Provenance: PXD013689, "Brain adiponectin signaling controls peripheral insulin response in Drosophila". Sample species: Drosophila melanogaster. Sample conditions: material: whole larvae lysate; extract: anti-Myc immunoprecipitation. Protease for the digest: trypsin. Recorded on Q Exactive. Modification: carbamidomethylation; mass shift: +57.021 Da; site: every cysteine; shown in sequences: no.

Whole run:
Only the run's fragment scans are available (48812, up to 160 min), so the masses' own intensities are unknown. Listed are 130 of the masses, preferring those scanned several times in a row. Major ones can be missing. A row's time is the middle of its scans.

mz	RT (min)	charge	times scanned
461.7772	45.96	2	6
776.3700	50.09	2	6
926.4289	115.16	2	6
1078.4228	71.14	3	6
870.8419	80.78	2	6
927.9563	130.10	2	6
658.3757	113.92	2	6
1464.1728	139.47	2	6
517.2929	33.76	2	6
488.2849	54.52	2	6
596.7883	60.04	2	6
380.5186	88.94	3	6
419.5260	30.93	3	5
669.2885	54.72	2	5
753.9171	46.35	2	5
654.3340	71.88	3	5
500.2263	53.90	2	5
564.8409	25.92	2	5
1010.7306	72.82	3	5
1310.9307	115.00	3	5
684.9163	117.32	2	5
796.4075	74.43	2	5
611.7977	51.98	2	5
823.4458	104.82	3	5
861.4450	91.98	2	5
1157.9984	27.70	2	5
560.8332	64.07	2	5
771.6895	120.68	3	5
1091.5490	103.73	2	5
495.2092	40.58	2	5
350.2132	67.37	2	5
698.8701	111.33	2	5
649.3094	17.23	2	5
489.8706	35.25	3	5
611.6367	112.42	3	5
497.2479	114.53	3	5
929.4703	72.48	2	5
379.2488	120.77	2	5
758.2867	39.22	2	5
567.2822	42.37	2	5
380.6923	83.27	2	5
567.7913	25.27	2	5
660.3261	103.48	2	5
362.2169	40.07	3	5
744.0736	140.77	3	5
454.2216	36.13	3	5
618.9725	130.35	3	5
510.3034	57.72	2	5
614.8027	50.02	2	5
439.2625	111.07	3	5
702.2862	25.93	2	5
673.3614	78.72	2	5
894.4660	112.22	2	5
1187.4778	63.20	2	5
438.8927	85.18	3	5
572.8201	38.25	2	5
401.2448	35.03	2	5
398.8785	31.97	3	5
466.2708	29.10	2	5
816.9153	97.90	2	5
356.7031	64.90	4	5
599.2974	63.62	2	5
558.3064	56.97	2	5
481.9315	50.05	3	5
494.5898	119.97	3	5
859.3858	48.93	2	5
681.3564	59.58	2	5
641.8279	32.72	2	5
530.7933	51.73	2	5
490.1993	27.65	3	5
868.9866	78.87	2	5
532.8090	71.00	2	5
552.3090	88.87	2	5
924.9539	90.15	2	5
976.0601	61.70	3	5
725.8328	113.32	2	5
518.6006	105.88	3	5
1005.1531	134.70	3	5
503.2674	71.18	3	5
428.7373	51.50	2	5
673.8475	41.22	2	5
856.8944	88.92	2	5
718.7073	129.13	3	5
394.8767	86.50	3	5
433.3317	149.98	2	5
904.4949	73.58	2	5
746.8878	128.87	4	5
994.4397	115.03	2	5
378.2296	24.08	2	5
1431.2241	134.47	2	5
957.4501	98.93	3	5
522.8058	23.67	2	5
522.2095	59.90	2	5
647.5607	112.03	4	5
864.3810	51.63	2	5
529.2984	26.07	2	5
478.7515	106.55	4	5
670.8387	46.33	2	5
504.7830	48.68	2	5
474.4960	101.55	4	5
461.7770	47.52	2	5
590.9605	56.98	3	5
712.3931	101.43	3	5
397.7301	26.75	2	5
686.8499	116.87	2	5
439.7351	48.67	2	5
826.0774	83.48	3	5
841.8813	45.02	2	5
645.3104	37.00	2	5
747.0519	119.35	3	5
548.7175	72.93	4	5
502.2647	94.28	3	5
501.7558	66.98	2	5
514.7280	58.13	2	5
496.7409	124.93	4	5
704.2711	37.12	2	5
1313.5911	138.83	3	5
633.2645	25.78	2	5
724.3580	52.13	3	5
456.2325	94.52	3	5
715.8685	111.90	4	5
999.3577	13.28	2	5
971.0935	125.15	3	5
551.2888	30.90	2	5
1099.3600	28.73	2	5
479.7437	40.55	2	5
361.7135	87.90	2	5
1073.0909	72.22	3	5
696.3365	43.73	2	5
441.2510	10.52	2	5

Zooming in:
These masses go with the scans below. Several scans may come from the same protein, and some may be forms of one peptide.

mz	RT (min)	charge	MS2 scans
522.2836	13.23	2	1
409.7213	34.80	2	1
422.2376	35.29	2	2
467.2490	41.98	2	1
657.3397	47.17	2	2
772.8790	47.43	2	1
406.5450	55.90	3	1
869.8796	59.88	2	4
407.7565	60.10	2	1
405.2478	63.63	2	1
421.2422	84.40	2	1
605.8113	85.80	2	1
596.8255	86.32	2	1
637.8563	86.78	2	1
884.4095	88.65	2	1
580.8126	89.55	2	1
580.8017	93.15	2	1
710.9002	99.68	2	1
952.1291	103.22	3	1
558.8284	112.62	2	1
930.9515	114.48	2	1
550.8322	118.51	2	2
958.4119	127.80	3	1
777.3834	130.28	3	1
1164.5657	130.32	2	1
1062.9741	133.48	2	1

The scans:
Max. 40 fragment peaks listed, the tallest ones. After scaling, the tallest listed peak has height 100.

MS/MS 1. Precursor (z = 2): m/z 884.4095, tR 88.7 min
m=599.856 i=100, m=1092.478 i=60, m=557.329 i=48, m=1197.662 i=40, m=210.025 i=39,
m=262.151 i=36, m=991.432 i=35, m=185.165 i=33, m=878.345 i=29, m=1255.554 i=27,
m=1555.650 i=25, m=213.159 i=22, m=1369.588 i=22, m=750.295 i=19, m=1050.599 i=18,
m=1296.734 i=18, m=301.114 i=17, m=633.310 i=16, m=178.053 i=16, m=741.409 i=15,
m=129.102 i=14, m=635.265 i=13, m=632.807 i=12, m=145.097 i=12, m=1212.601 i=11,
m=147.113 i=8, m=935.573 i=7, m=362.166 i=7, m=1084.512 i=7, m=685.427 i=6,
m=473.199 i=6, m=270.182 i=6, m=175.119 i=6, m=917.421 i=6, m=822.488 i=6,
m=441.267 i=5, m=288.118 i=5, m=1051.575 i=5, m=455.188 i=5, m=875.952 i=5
Peptide call: VLGENYTLQDEEDSR
How sure: 99%
Source protein: 116 kDa U5 small nuclear ribonucleoprotein component (Dmel\CG4849, Q9VAX8)
What each peak is: 175.119 y1, 262.151 y2, 635.265 y5, 750.295 y6, 878.345 y7, 991.432 y8, 1092.478 y9, 1255.554 y10, 1369.588 y11, 1555.650 y13, 213.159 b2, 270.182 b3, 185.165 a2, 301.114 GEN internal
Apparently also in the isolation window: TADGQVFDLHKPEAIK, charge 2, m/z 884.97; its peaks: 147.113 y1, 288.118 b3, 473.199 b5, 557.329 y5, 685.427 y6, 822.488 y7, 935.573 y8, 1050.599 y9, 1084.512 b10, 1197.662 y10, 1212.601 b11, 1296.734 y11

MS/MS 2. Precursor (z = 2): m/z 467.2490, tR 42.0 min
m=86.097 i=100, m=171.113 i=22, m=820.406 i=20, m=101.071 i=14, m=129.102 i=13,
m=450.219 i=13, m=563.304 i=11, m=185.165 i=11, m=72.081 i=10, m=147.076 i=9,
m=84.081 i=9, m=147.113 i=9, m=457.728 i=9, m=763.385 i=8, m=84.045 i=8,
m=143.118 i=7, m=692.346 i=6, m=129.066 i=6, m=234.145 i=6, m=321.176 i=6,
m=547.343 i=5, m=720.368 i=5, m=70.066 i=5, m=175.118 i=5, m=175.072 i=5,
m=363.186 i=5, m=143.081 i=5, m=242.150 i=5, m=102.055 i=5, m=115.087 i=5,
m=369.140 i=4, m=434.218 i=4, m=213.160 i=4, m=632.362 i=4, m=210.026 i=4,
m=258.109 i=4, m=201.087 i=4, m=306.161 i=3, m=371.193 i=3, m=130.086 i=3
Peptide call: LGAEISSEK
How sure: 99%
Source protein: Eukaryotic translation initiation factor 3 subunit M (eIF3m, Q7JVI3)
What each peak is: 147.113 y1, 363.186 y3, 450.219 y4, 563.304 y5, 692.346 y6, 763.385 y7, 820.406 y8, 171.113 b2, 242.150 b3, 371.193 b4, 129.102 y1-18, 130.086 y1-17, 143.118 a2, 101.071 GA-28 internal, 129.066 GA internal, 147.076 SS-28 internal, 175.072 SS internal, 201.087 AE internal, 258.109 GAE internal, 84.045 immonium E-18, 84.081 immonium K-17, 86.097 immonium L/I, 102.055 immonium E

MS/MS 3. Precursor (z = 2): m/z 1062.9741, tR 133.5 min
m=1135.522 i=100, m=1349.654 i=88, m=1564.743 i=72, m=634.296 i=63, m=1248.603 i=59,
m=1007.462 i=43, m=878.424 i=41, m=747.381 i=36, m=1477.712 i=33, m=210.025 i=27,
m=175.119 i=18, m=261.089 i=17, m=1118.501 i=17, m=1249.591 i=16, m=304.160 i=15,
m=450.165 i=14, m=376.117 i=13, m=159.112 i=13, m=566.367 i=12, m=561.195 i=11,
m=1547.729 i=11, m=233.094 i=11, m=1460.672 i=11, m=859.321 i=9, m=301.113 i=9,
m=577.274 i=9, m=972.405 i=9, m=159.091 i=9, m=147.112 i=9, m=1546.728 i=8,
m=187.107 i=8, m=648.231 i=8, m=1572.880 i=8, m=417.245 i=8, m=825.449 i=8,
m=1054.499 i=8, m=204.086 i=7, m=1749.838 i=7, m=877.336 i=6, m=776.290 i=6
Peptide call: MEN[Deamidated]GQSQTIQEMLGCIER
How sure: 99%
Source protein: Eukaryotic translation initiation factor 3 subunit K (eIF3k, Q9W2D9)
What each peak is: 175.119 y1, 304.160 y2, 417.245 y3, 577.274 y4, 634.296 y5, 747.381 y6, 878.424 y7, 1007.462 y8, 1135.522 y9, 1248.603 y10, 1349.654 y11, 1477.712 y12, 1564.743 y13, 1749.838 y15, 261.089 b2, 376.117 b3, 561.195 b5, 648.231 b6, 776.290 b7, 877.336 b8, 1118.501 y9-17, 1460.672 y12-17, 1546.728 y13-18, 1547.729 y13-17, 859.321 b8-18, 972.405 b9-18, 233.094 a2, 301.113 N[Deamidated]GQ internal

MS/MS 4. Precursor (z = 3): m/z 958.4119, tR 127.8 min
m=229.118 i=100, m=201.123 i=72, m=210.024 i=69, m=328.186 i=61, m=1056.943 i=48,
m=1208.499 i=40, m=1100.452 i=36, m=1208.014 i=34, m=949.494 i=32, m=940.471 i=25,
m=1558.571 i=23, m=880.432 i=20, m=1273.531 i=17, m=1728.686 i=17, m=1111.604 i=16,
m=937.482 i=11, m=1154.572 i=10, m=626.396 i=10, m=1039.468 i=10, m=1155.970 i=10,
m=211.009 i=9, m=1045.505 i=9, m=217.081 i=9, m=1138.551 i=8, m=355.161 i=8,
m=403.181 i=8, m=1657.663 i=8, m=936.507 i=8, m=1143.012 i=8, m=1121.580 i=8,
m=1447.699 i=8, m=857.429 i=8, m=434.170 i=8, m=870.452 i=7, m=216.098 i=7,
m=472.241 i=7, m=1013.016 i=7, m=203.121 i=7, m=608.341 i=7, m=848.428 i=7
Peptide call: no reliable match

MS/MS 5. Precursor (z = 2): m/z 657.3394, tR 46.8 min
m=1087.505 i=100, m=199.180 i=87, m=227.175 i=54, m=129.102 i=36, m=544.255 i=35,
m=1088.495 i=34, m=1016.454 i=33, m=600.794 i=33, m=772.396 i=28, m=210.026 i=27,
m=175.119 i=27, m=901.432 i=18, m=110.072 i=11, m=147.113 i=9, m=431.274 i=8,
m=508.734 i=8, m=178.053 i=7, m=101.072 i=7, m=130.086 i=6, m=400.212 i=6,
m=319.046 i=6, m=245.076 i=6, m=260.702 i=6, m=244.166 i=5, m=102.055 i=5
Peptide call: ILADEDPEKQR
How sure: 99%
Source protein: PAT complex subunit CCDC47 (CG17593, Q8SZL8)
What each peak is: 175.119 y1, 431.274 y3, 772.396 y6, 901.432 y7, 1016.454 y8, 508.734 y8^2, 1087.505 y9, 544.255 y9^2, 600.794 y10^2, 227.175 b2, 199.180 a2, 245.076 DE internal, 101.072 immonium Q, 102.055 immonium E

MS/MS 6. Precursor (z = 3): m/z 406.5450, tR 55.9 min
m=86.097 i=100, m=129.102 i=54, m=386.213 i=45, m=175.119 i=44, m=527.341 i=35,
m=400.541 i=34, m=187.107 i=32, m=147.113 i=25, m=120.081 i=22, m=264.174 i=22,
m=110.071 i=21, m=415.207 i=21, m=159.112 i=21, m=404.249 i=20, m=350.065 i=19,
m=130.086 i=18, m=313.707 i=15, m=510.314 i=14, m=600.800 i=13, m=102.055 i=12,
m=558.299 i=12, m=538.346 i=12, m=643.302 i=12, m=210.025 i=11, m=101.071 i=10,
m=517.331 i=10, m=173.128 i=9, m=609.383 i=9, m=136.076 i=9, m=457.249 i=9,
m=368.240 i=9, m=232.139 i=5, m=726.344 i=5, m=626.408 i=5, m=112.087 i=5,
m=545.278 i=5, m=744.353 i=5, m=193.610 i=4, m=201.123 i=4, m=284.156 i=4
Peptide call: QFRPMTAPNR
How sure: 99%
Source protein: Eukaryotic translation initiation factor 3 subunit H (eIF3h, Q9U9Q4)
What each peak is: 175.119 y1, 386.213 y3, 193.610 y3^2, 457.249 y4, 558.299 y5, 545.278 y9^2, 415.207 b3-17, 643.302 b5-17, 744.353 b6-17, 101.071 a1, 400.541 parent-18^3, 112.087 immonium R-17, 120.081 immonium F

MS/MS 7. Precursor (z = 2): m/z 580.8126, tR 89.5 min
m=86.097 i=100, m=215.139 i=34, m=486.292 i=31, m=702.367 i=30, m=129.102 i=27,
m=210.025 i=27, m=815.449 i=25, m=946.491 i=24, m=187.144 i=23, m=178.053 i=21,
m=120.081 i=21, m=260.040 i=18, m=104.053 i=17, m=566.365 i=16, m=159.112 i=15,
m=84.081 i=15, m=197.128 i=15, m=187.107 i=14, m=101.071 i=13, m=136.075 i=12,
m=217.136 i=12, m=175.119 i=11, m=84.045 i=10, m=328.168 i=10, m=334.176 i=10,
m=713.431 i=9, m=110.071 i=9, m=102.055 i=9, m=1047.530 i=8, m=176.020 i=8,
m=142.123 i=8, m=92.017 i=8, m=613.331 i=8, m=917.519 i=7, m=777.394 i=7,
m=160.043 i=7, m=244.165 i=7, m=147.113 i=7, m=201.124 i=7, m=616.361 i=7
Peptide call: ITMISEPLEK
How sure: 90%
Source protein: 116 kDa U5 small nuclear ribonucleoprotein component (Dmel\CG4849, Q9VAX8)
What each peak is: 147.113 y1, 486.292 y4, 702.367 y6, 815.449 y7, 946.491 y8, 1047.530 y9, 215.139 b2, 129.102 y1-18, 197.128 b2-18, 328.168 b3-18, 187.144 a2, 201.124 IS internal, 84.045 immonium E-18, 84.081 immonium K-17, 86.097 immonium L/I, 102.055 immonium E, 104.053 immonium M

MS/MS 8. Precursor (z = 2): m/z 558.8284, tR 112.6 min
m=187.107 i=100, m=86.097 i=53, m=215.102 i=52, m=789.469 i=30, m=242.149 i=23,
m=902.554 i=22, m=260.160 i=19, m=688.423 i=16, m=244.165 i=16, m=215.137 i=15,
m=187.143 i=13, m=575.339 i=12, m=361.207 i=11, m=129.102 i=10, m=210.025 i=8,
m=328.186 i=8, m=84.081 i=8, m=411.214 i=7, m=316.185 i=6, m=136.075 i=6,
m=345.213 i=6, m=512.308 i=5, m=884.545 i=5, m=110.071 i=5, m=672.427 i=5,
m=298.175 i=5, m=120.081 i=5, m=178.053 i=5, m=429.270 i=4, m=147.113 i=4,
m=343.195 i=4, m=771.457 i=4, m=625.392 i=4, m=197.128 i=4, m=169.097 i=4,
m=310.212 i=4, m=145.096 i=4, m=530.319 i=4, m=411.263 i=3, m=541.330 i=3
Peptide call: DVLTITLTP[Oxidation]K
How sure: 75%
What each peak is: 147.113 y1, 260.160 y2, 361.207 y3, 575.339 y5, 688.423 y6, 789.469 y7, 902.554 y8, 215.102 b2, 328.186 b3, 129.102 y1-18, 242.149 y2-18, 343.195 y3-18, 771.457 y7-18, 884.545 y8-18, 187.107 a2, 187.143 LT-28 internal, 197.128 LT-18 internal, 215.137 LT internal, 298.175 TIT-18 internal, 316.185 TIT internal, 429.270 LTIT internal, 84.081 immonium K-17, 86.097 immonium L/I

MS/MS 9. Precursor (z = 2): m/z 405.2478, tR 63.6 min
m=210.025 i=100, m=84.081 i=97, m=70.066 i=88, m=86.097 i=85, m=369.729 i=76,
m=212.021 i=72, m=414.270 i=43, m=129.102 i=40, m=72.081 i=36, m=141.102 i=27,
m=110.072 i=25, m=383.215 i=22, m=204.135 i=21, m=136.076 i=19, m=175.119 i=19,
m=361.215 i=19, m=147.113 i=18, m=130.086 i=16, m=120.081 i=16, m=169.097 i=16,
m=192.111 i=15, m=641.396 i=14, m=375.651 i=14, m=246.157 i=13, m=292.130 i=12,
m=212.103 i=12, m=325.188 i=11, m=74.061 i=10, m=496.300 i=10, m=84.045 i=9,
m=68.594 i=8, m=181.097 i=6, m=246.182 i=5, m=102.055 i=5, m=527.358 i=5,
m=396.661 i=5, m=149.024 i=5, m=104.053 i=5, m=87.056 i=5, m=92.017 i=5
Peptide call: APNLPLGK
How sure: 99%
Source protein: Eukaryotic translation initiation factor 3 subunit M (eIF3m, Q7JVI3)
What each peak is: 147.113 y1, 204.135 y2, 414.270 y4, 527.358 y5, 641.396 y6, 369.729 y7^2, 169.097 b2, 129.102 y1-18, 130.086 y1-17, 361.215 y7-17^2, 141.102 a2, 212.103 PN internal, 325.188 PNL internal, 70.066 immonium P, 84.081 immonium K-17, 86.097 immonium L/I, 87.056 immonium N

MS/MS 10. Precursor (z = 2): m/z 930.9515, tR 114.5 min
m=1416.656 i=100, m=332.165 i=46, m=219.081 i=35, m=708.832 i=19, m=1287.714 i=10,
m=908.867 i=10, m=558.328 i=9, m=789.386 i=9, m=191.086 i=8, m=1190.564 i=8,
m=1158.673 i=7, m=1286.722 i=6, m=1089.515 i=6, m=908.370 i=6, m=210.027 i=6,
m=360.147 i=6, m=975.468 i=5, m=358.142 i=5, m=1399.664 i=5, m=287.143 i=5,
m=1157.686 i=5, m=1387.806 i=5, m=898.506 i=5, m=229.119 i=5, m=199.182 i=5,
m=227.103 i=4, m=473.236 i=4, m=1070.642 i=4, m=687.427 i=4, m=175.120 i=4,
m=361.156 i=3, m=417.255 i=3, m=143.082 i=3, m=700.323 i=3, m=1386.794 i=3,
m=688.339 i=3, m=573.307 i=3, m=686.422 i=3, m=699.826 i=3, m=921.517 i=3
Peptide call: SMLIPETNWTQEQQR
How sure: 99%
Source protein: GH07340p (Dmel\CG7556, Q9VWL4)
What each peak is: 175.120 y1, 688.339 y5, 789.386 y6, 975.468 y7, 1089.515 y8, 1190.564 y9, 1416.656 y11, 708.832 y11^2, 219.081 b2, 332.165 b3, 699.826 y11-18^2, 700.323 y11-17^2, 191.086 a2, 227.103 PE internal

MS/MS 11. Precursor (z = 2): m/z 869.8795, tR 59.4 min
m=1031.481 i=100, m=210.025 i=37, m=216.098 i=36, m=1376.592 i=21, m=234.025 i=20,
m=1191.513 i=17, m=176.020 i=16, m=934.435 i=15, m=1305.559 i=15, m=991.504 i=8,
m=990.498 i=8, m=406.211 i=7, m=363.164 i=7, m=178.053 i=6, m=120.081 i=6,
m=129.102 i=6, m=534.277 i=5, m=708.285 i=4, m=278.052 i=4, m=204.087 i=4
Peptide call: SQFANCPPSSEQMQK
How sure: 99%
Source protein: Eukaryotic translation initiation factor 3 subunit M (eIF3m, Q7JVI3)
What each peak is: 406.211 y3, 534.277 y4, 934.435 y8, 1031.481 y9, 1191.513 y10, 1305.559 y11, 1376.592 y12, 216.098 b2, 363.164 b3, 708.285 b6, 129.102 y1-18, 120.081 immonium F

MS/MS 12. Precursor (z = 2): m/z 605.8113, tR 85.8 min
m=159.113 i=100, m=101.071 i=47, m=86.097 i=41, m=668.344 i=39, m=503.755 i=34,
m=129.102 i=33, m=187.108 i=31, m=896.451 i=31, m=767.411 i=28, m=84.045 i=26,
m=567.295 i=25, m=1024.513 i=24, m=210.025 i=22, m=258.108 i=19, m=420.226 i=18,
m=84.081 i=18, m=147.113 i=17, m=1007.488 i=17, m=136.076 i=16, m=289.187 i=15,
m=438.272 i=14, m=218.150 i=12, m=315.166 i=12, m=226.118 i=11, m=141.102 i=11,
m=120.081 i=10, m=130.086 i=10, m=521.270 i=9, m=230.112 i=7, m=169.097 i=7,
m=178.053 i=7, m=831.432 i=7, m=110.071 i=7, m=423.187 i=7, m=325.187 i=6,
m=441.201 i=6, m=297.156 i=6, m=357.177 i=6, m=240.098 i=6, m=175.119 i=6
Peptide call: SVQEVTFMAAK
How sure: 99%
Source protein: GH07340p (Dmel\CG7556, Q9VWL4)
What each peak is: 147.113 y1, 218.150 y2, 289.187 y3, 420.226 y4, 567.295 y5, 668.344 y6, 767.411 y7, 896.451 y8, 1024.513 y9, 187.108 b2, 315.166 b3, 129.102 y1-18, 130.086 y1-17, 1007.488 y9-17, 503.755 y9-18^2, 169.097 b2-18, 297.156 b3-18, 159.113 a2, 230.112 QE-28 internal, 240.098 QE-18 internal, 258.108 QE internal, 357.177 VQE internal, 84.045 immonium E-18, 84.081 immonium K-17, 101.071 immonium Q, 120.081 immonium F

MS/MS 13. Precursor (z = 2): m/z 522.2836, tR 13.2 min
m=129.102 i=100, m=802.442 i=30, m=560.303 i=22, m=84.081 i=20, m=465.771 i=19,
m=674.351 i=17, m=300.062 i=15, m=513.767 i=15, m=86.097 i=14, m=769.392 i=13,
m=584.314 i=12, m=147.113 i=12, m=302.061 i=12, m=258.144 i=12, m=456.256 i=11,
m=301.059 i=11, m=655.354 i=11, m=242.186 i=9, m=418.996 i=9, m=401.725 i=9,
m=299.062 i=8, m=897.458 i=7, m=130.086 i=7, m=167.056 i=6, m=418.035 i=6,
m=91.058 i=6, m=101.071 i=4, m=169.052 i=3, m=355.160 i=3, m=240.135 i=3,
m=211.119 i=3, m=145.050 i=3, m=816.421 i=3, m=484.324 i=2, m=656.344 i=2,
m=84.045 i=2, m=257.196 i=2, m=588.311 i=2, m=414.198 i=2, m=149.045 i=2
Peptide call: ARLDQANQK
How sure: 99%
Source protein: Eukaryotic translation initiation factor 3 subunit M (eIF3m, Q7JVI3)
What each peak is: 147.113 y1, 588.311 y5, 816.421 y7, 456.256 b4, 584.314 b5, 655.354 b6, 769.392 b7, 897.458 b8, 129.102 y1-18, 130.086 y1-17, 258.144 y2-17, 211.119 b2-17, 513.767 parent-17^2, 84.045 immonium Q-17, 84.081 immonium K-17, 86.097 immonium L/I, 101.071 immonium Q
Apparently also in the isolation window: IKKNPTNTK, charge 2, m/z 522.31; its peaks: 242.186 b2, 484.324 b4, 560.303 y5, 674.351 y6, 802.442 y7

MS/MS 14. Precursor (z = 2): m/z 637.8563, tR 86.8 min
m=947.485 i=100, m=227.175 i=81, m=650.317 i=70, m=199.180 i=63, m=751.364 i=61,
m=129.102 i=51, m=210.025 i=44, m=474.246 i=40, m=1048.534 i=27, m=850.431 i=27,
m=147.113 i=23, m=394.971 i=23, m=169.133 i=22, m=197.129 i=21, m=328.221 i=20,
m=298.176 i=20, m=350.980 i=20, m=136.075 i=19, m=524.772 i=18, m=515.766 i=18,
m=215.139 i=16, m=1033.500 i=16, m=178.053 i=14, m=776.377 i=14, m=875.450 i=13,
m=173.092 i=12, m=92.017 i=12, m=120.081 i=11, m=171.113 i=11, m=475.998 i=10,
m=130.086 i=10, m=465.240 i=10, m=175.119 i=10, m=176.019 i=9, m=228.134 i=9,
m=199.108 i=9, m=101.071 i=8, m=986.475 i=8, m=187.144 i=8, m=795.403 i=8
Peptide call: LLTPVTPSSMTK
How sure: 99%
Source protein: IP03738p (CG15780, Q9W4B0)
What each peak is: 147.113 y1, 650.317 y6, 751.364 y7, 850.431 y8, 947.485 y9, 474.246 y9^2, 1048.534 y10, 524.772 y10^2, 227.175 b2, 328.221 b3, 129.102 y1-18, 130.086 y1-17, 465.240 y9-18^2, 515.766 y10-18^2, 199.180 a2, 169.133 PV-28 internal, 171.113 TP-28 internal, 187.144 LT-28 internal, 197.129 PV internal, 199.108 TP internal, 215.139 LT internal, 298.176 TPV internal

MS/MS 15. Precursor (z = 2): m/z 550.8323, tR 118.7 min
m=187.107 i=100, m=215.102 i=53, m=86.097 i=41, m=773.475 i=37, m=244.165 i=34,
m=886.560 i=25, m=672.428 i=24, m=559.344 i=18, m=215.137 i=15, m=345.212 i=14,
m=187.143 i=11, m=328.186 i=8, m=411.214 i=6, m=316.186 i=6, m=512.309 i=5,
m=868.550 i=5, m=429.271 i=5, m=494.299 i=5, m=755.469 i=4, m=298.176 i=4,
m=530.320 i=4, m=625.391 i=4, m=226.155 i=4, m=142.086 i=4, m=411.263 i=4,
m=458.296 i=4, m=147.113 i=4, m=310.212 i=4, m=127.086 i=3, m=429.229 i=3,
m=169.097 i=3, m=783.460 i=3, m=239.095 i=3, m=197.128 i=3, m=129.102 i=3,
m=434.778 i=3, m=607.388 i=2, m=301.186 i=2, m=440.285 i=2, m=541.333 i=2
Peptide call: DVLTITLTPK
How sure: 99%
What each peak is: 147.113 y1, 244.165 y2, 345.212 y3, 458.296 y4, 559.344 y5, 672.428 y6, 773.475 y7, 886.560 y8, 215.102 b2, 328.186 b3, 429.229 b4, 129.102 y1-18, 226.155 y2-18, 440.285 y4-18, 541.333 y5-18, 755.469 y7-18, 868.550 y8-18, 434.778 y8-18^2, 187.107 a2, 187.143 LT-28 internal, 197.128 LT-18 internal, 215.137 LT internal, 298.176 TIT-18 internal, 316.186 TIT internal, 429.271 LTIT internal, 86.097 immonium L/I

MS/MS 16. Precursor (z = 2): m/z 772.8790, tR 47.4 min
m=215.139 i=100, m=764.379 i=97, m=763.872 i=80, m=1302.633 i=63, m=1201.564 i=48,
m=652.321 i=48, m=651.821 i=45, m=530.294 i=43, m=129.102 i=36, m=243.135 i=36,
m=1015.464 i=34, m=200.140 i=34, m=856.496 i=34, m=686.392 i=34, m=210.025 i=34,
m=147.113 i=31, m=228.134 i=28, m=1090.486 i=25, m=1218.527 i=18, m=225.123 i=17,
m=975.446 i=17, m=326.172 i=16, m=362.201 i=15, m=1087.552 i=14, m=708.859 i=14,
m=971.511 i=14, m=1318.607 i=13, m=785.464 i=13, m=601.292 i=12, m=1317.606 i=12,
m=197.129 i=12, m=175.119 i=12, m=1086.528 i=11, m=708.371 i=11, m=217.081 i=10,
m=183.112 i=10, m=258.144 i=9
Peptide call: ELTDDDAVRPASQK
How sure: 99%
Source protein: GH07340p (Dmel\CG7556, Q9VWL4)
What each peak is: 147.113 y1, 362.201 y3, 530.294 y5, 686.392 y6, 785.464 y7, 856.496 y8, 971.511 y9, 1201.564 y11, 601.292 y11^2, 1302.633 y12, 651.821 y12^2, 708.371 y13^2, 243.135 b2, 1015.464 b9, 129.102 y1-18, 258.144 y2-17, 225.123 b2-18, 326.172 b3-18, 215.139 a2, 763.872 parent-18^2, 764.379 parent-17^2, 217.081 TD internal, 652.321 y12^2+i

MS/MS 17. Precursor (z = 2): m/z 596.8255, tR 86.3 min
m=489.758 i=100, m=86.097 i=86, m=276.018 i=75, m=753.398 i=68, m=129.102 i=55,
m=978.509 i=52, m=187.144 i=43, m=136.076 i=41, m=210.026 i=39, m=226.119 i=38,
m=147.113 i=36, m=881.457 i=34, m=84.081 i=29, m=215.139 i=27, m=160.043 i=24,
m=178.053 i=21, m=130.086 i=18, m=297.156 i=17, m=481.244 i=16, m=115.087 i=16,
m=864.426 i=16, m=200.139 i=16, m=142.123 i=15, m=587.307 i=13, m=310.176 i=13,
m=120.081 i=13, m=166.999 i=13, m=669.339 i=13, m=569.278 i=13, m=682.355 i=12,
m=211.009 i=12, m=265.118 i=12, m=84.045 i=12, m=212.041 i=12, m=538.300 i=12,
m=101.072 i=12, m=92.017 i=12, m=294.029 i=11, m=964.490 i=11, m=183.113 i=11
Peptide call: LTPQAIQMYK
How sure: 99%
Source protein: Eukaryotic translation initiation factor 3 subunit H (eIF3h, Q9U9Q4)
What each peak is: 147.113 y1, 310.176 y2, 569.278 y4, 682.355 y5, 753.398 y6, 881.457 y7, 978.509 y8, 489.758 y8^2, 215.139 b2, 129.102 y1-18, 130.086 y1-17, 864.426 y7-17, 481.244 y8-17^2, 187.144 a2, 226.119 PQ internal, 297.156 PQA internal, 538.300 PQAIQ internal, 669.339 PQAIQM internal, 84.045 immonium Q-17, 84.081 immonium K-17, 86.097 immonium L/I, 101.072 immonium Q, 136.076 immonium Y

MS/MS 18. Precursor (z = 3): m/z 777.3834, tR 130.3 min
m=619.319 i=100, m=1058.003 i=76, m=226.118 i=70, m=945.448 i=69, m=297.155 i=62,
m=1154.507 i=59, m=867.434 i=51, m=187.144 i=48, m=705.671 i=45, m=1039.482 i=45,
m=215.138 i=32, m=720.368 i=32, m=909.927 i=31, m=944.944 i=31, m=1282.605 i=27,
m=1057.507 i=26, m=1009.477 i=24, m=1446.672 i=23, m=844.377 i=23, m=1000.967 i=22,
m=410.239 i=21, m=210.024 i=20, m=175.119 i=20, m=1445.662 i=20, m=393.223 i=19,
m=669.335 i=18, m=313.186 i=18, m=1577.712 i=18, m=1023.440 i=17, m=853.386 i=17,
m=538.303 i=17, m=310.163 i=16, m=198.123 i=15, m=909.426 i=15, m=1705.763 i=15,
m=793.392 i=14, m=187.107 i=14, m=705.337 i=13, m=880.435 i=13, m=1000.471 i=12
Peptide call: LTPQAIQMYKDGDFTPEAFR at M+2
How sure: 85%
Could also be: LTPQAIQ[Deamidated]MYKDGDFTPEAFR at M+1, 10%
Source protein: Eukaryotic translation initiation factor 3 subunit H (eIF3h, Q9U9Q4)
What each peak is (first sequence): 175.119 y1, 393.223 y3, 619.319 y5, 310.163 y5^2, 720.368 y6, 867.434 y7, 1039.482 y9, 1154.507 y10, 1282.605 y11, 1445.662 y12, 909.426 y15^2, 944.944 y16^2, 1057.507 y18^2, 705.337 y18^3, 215.138 b2, 844.377 y14-17^2, 1000.471 y17-17^2, 187.144 a2, 198.123 PQ-28 internal, 226.118 PQ internal, 297.155 PQA internal, 313.186 QAI internal, 410.239 PQAI internal, 669.335 PQAIQM internal, 705.671 y18^3+i, 909.927 y15^2+i, 945.448 y16^2+i, 1000.967 y17-17^2+i, 1058.003 y18^2+i, 1446.672 y12+i

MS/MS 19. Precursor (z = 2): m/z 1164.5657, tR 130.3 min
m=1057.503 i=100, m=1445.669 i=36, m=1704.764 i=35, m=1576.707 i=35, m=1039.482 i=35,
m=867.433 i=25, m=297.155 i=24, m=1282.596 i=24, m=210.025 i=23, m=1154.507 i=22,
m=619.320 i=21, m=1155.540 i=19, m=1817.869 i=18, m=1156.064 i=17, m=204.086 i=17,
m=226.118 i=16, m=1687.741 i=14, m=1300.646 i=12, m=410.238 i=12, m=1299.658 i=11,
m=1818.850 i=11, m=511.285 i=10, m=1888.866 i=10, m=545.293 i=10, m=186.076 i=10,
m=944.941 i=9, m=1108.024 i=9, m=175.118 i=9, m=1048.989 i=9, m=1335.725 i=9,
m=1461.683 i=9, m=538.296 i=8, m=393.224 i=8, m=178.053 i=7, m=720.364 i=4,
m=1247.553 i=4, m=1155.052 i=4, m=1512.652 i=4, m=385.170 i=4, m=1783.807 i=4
Compared with scan 17, the neutral mass is about 1135.48 Da heavier. Moved by the same mass, divided by the ion's charge: that scan's y1 to 1282.596 (y11 here), y2 to 1445.669 (y12 here), y4 to 1704.764 (y14 here), y6 to 1888.866 (y16 here), y8^2 to 1057.503 (y18^2 here).
Peptide call: LTPQAIQMYKDGDFTPEAFR
How sure: 99%
Source protein: Eukaryotic translation initiation factor 3 subunit H (eIF3h, Q9U9Q4)
What each peak is: 175.118 y1, 393.224 y3, 619.320 y5, 720.364 y6, 867.433 y7, 1039.482 y9, 1154.507 y10, 1282.596 y11, 1445.669 y12, 1576.707 y13, 1704.764 y14, 1888.866 y16, 944.941 y16^2, 1057.503 y18^2, 1108.024 y19^2, 511.285 b5, 1461.683 b13, 1687.741 y14-17, 1048.989 y18-17^2, 1156.064 parent-17^2, 226.118 PQ internal, 297.155 PQA internal, 410.238 PQAI internal, 538.296 PQAIQ internal

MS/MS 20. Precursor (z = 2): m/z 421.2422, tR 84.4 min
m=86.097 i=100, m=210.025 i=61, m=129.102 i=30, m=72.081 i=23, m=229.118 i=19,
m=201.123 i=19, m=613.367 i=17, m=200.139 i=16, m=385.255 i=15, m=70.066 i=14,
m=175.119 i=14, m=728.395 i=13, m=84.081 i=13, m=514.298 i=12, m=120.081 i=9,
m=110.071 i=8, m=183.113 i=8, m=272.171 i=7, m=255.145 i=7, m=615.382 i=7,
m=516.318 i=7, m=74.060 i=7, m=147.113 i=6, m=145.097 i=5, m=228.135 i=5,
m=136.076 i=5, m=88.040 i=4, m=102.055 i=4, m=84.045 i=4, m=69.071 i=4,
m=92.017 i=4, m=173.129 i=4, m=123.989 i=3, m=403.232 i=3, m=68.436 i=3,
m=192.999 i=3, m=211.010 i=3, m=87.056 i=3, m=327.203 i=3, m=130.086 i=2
Peptide call: IDVEIPR
How sure: 99%
Source protein: Another transcription unit protein (Atu, Q94546)
What each peak is: 175.119 y1, 272.171 y2, 385.255 y3, 514.298 y4, 613.367 y5, 728.395 y6, 229.118 b2, 255.145 y2-17, 201.123 a2, 70.066 immonium P, 72.081 immonium V, 84.045 immonium E-18, 86.097 immonium L/I, 88.040 immonium D, 102.055 immonium E

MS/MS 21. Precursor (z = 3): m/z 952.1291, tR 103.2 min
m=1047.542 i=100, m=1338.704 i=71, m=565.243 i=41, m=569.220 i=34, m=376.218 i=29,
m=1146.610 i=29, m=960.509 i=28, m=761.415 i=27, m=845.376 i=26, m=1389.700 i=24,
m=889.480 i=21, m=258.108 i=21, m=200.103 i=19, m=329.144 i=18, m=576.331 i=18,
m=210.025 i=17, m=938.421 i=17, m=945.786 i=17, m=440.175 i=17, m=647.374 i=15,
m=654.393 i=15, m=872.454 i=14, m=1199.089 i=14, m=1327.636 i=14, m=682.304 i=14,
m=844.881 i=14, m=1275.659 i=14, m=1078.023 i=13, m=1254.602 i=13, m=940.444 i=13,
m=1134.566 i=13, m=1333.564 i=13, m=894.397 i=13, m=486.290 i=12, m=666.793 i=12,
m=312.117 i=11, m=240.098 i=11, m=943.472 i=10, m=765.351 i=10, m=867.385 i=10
Peptide call: unassigned
Several fragments fit a peptide of similar m/z: QAEQELADAHEQLNEVSAQNASISAAK, charge 3, m/z 951.46; its peaks: 200.103 b2, 329.144 b3, 376.218 y4, 576.331 y6, 647.374 y7, 761.415 y8, 960.509 y10, 1047.542 y11, 1146.610 y12, 1275.659 y13, 1389.700 y14

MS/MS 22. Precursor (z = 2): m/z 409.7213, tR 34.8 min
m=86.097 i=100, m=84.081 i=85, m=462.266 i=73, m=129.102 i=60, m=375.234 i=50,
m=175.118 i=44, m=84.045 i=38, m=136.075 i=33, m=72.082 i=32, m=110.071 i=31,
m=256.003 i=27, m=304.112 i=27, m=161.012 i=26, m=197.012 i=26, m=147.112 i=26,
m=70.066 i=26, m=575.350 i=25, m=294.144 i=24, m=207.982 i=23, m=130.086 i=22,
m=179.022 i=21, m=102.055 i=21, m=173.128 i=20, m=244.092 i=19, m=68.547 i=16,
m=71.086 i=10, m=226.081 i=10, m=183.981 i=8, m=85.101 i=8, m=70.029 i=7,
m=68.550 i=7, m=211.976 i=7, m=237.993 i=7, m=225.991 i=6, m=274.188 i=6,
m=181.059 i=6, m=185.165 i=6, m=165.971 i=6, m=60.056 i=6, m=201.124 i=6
Peptide call: ENLSTVR
How sure: 90%
Source protein: Eukaryotic translation initiation factor 3 subunit M (eIF3m, Q7JVI3)
What each peak is: 175.118 y1, 274.188 y2, 375.234 y3, 462.266 y4, 575.350 y5, 244.092 b2, 226.081 b2-18, 102.055 a1, 72.082 immonium V, 84.045 immonium E-18, 86.097 immonium L/I

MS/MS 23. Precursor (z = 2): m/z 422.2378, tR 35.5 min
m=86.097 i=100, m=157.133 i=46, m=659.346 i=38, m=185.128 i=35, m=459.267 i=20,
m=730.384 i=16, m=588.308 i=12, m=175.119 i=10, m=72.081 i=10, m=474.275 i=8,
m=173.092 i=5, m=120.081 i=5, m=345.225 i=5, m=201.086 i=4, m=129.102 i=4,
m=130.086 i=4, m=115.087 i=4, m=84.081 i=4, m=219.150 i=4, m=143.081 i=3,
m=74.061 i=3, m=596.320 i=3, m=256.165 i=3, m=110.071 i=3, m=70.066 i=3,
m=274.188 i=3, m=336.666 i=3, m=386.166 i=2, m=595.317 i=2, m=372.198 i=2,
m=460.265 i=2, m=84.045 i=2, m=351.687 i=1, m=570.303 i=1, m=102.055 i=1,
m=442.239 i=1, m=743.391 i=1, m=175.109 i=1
Peptide call: LAAENAVR
How sure: 99%
Source protein: Eukaryotic translation initiation factor 3 subunit H (eIF3h, Q9U9Q4)
What each peak is: 175.119 y1, 274.188 y2, 345.225 y3, 459.267 y4, 588.308 y5, 659.346 y6, 730.384 y7, 185.128 b2, 256.165 b3, 442.239 y4-17, 570.303 y5-18, 157.133 a2, 115.087 AA-28 internal, 143.081 AA internal, 173.092 AE-28 internal, 201.086 AE internal, 386.166 AAEN internal, 72.081 immonium V, 84.045 immonium E-18, 86.097 immonium L/I, 102.055 immonium E

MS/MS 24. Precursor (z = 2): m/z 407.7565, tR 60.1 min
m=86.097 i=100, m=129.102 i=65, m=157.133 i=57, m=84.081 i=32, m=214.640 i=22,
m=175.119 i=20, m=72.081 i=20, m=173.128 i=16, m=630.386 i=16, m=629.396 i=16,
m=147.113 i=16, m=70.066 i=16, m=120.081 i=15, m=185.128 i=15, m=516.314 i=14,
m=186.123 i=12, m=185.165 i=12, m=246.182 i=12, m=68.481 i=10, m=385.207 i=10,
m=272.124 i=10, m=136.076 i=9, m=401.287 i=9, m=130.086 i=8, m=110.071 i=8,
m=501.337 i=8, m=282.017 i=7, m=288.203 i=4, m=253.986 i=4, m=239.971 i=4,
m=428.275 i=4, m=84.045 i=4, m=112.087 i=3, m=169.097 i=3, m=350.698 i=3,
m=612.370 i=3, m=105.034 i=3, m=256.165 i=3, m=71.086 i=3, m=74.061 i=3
Peptide call: ALEAAIVK
How sure: 85%
Source protein: GH07340p (Dmel\CG7556, Q9VWL4)
What each peak is: 147.113 y1, 246.182 y2, 501.337 y5, 630.386 y6, 185.128 b2, 385.207 b4, 129.102 y1-18, 130.086 y1-17, 612.370 y6-18, 157.133 a2, 256.165 AAI internal, 272.124 EAA internal, 72.081 immonium V, 84.045 immonium E-18, 84.081 immonium K-17, 86.097 immonium L/I

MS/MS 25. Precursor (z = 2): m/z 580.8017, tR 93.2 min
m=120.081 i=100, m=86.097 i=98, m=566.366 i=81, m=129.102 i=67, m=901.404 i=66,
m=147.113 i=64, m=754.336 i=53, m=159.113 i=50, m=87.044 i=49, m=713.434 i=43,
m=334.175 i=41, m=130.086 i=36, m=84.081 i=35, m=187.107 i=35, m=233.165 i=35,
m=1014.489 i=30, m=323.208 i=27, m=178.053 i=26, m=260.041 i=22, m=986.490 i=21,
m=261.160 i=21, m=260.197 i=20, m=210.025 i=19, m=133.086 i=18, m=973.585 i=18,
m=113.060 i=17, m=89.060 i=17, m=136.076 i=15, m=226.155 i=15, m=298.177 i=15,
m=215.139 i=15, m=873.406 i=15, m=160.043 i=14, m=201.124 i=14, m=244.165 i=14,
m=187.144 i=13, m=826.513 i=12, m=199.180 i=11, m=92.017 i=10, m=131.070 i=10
Peptide call: [Gln->pyro-Glu]-QRVEEEFLK
How sure: 90%
Source protein: PAT complex subunit CCDC47 (CG17593, Q8SZL8)
What each peak is: 147.113 y1, 260.197 y2, 754.336 b6, 901.404 b7, 1014.489 b8, 129.102 y1-18, 130.086 y1-17, 873.406 a7, 986.490 a8, 84.081 immonium K-17, 86.097 immonium L/I, 120.081 immonium F

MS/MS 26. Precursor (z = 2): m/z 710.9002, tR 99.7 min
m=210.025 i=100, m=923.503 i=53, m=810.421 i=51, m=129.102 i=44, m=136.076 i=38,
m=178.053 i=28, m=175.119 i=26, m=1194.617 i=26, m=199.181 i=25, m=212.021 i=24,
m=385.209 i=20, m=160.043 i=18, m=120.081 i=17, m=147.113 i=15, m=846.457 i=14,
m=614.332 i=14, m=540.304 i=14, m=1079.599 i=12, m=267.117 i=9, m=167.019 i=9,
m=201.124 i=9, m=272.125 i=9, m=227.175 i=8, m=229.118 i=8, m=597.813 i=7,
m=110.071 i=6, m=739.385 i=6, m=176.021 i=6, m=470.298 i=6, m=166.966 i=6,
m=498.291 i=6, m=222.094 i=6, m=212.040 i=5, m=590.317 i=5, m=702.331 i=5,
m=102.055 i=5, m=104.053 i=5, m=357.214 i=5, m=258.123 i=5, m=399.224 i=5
Peptide call: ILDGVIANEALHR
How sure: 99%
Source protein: 116 kDa U5 small nuclear ribonucleoprotein component (Dmel\CG4849, Q9VAX8)
What each peak is: 175.119 y1, 739.385 y6, 810.421 y7, 923.503 y8, 1079.599 y10, 540.304 y10^2, 1194.617 y11, 597.813 y11^2, 227.175 b2, 399.224 b4, 498.291 b5, 199.181 a2, 470.298 a5, 272.125 DGV internal, 385.209 LDGV internal, 102.055 immonium E, 110.071 immonium H

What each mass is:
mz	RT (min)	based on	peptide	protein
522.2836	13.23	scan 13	ARLDQANQK	eIF3m
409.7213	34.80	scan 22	ENLSTVR	eIF3m
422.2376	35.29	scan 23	LAAENAVR	eIF3h
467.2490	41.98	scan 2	LGAEISSEK	eIF3m
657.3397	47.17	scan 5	ILADEDPEKQR	PAT complex subunit CCDC47 (Q8SZL8)
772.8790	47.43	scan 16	ELTDDDAVRPASQK	GH07340p (Q9VWL4)
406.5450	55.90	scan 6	QFRPMTAPNR	eIF3h
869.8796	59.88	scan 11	SQFANCPPSSEQMQK	eIF3m
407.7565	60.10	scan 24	ALEAAIVK	GH07340p (Q9VWL4)
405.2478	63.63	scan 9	APNLPLGK	eIF3m
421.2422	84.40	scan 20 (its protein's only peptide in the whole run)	IDVEIPR	Atu (rests on one peptide)
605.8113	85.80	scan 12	SVQEVTFMAAK	GH07340p (Q9VWL4)
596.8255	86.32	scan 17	LTPQAIQMYK	eIF3h
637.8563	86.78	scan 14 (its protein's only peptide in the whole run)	LLTPVTPSSMTK	IP03738p (Q9W4B0) (rests on one peptide)
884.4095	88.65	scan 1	VLGENYTLQDEEDSR	116 kDa U5 small nuclear ribonucleoprotein component (Q9VAX8)
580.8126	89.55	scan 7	ITMISEPLEK	116 kDa U5 small nuclear ribonucleoprotein component (Q9VAX8)
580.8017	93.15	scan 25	[Gln->pyro-Glu]-QRVEEEFLK	PAT complex subunit CCDC47 (Q8SZL8)
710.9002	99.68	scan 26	ILDGVIANEALHR	116 kDa U5 small nuclear ribonucleoprotein component (Q9VAX8)
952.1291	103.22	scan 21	unlabelled	-
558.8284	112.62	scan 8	DVLTITLTP[Oxidation]K (uncertain)	-
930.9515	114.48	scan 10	SMLIPETNWTQEQQR	GH07340p (Q9VWL4)
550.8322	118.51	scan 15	DVLTITLTPK	-
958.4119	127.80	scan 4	unlabelled	-
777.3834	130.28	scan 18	LTPQAIQMYKDGDFTPEAFR at M+2	eIF3h
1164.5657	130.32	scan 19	LTPQAIQMYKDGDFTPEAFR	eIF3h
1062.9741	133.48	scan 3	MEN[Deamidated]GQSQTIQEMLGCIER	eIF3k

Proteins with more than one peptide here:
- Scans 1, 7 and 26: 3 peptides of 116 kDa U5 small nuclear ribonucleoprotein component (Dmel\CG4849, Q9VAX8). These scans cover residues 512-526, 688-697 and 794-806 of its 975 residues.
- Scans 2, 9, 11, 13 and 22: 5 peptides of Eukaryotic translation initiation factor 3 subunit M (eIF3m, Q7JVI3). These scans cover residues 26-34, 95-102, 151-165, 324-332 and 360-366 of its 387 residues.
- Scans 5 and 25: 2 peptides of PAT complex subunit CCDC47 (CG17593, Q8SZL8). These scans cover residues 407-415 and 440-450 of its 476 residues.
- Scans 6, 17, 18, 19 and 23: 4 peptides of Eukaryotic translation initiation factor 3 subunit H (eIF3h, Q9U9Q4). These scans cover residues 150-169, 262-269 and 285-294 of its 338 residues.
- Scans 10, 12, 16 and 24: 4 peptides of GH07340p (Dmel\CG7556, Q9VWL4). These scans cover residues 283-296, 337-347 and 393-415 of its 522 residues.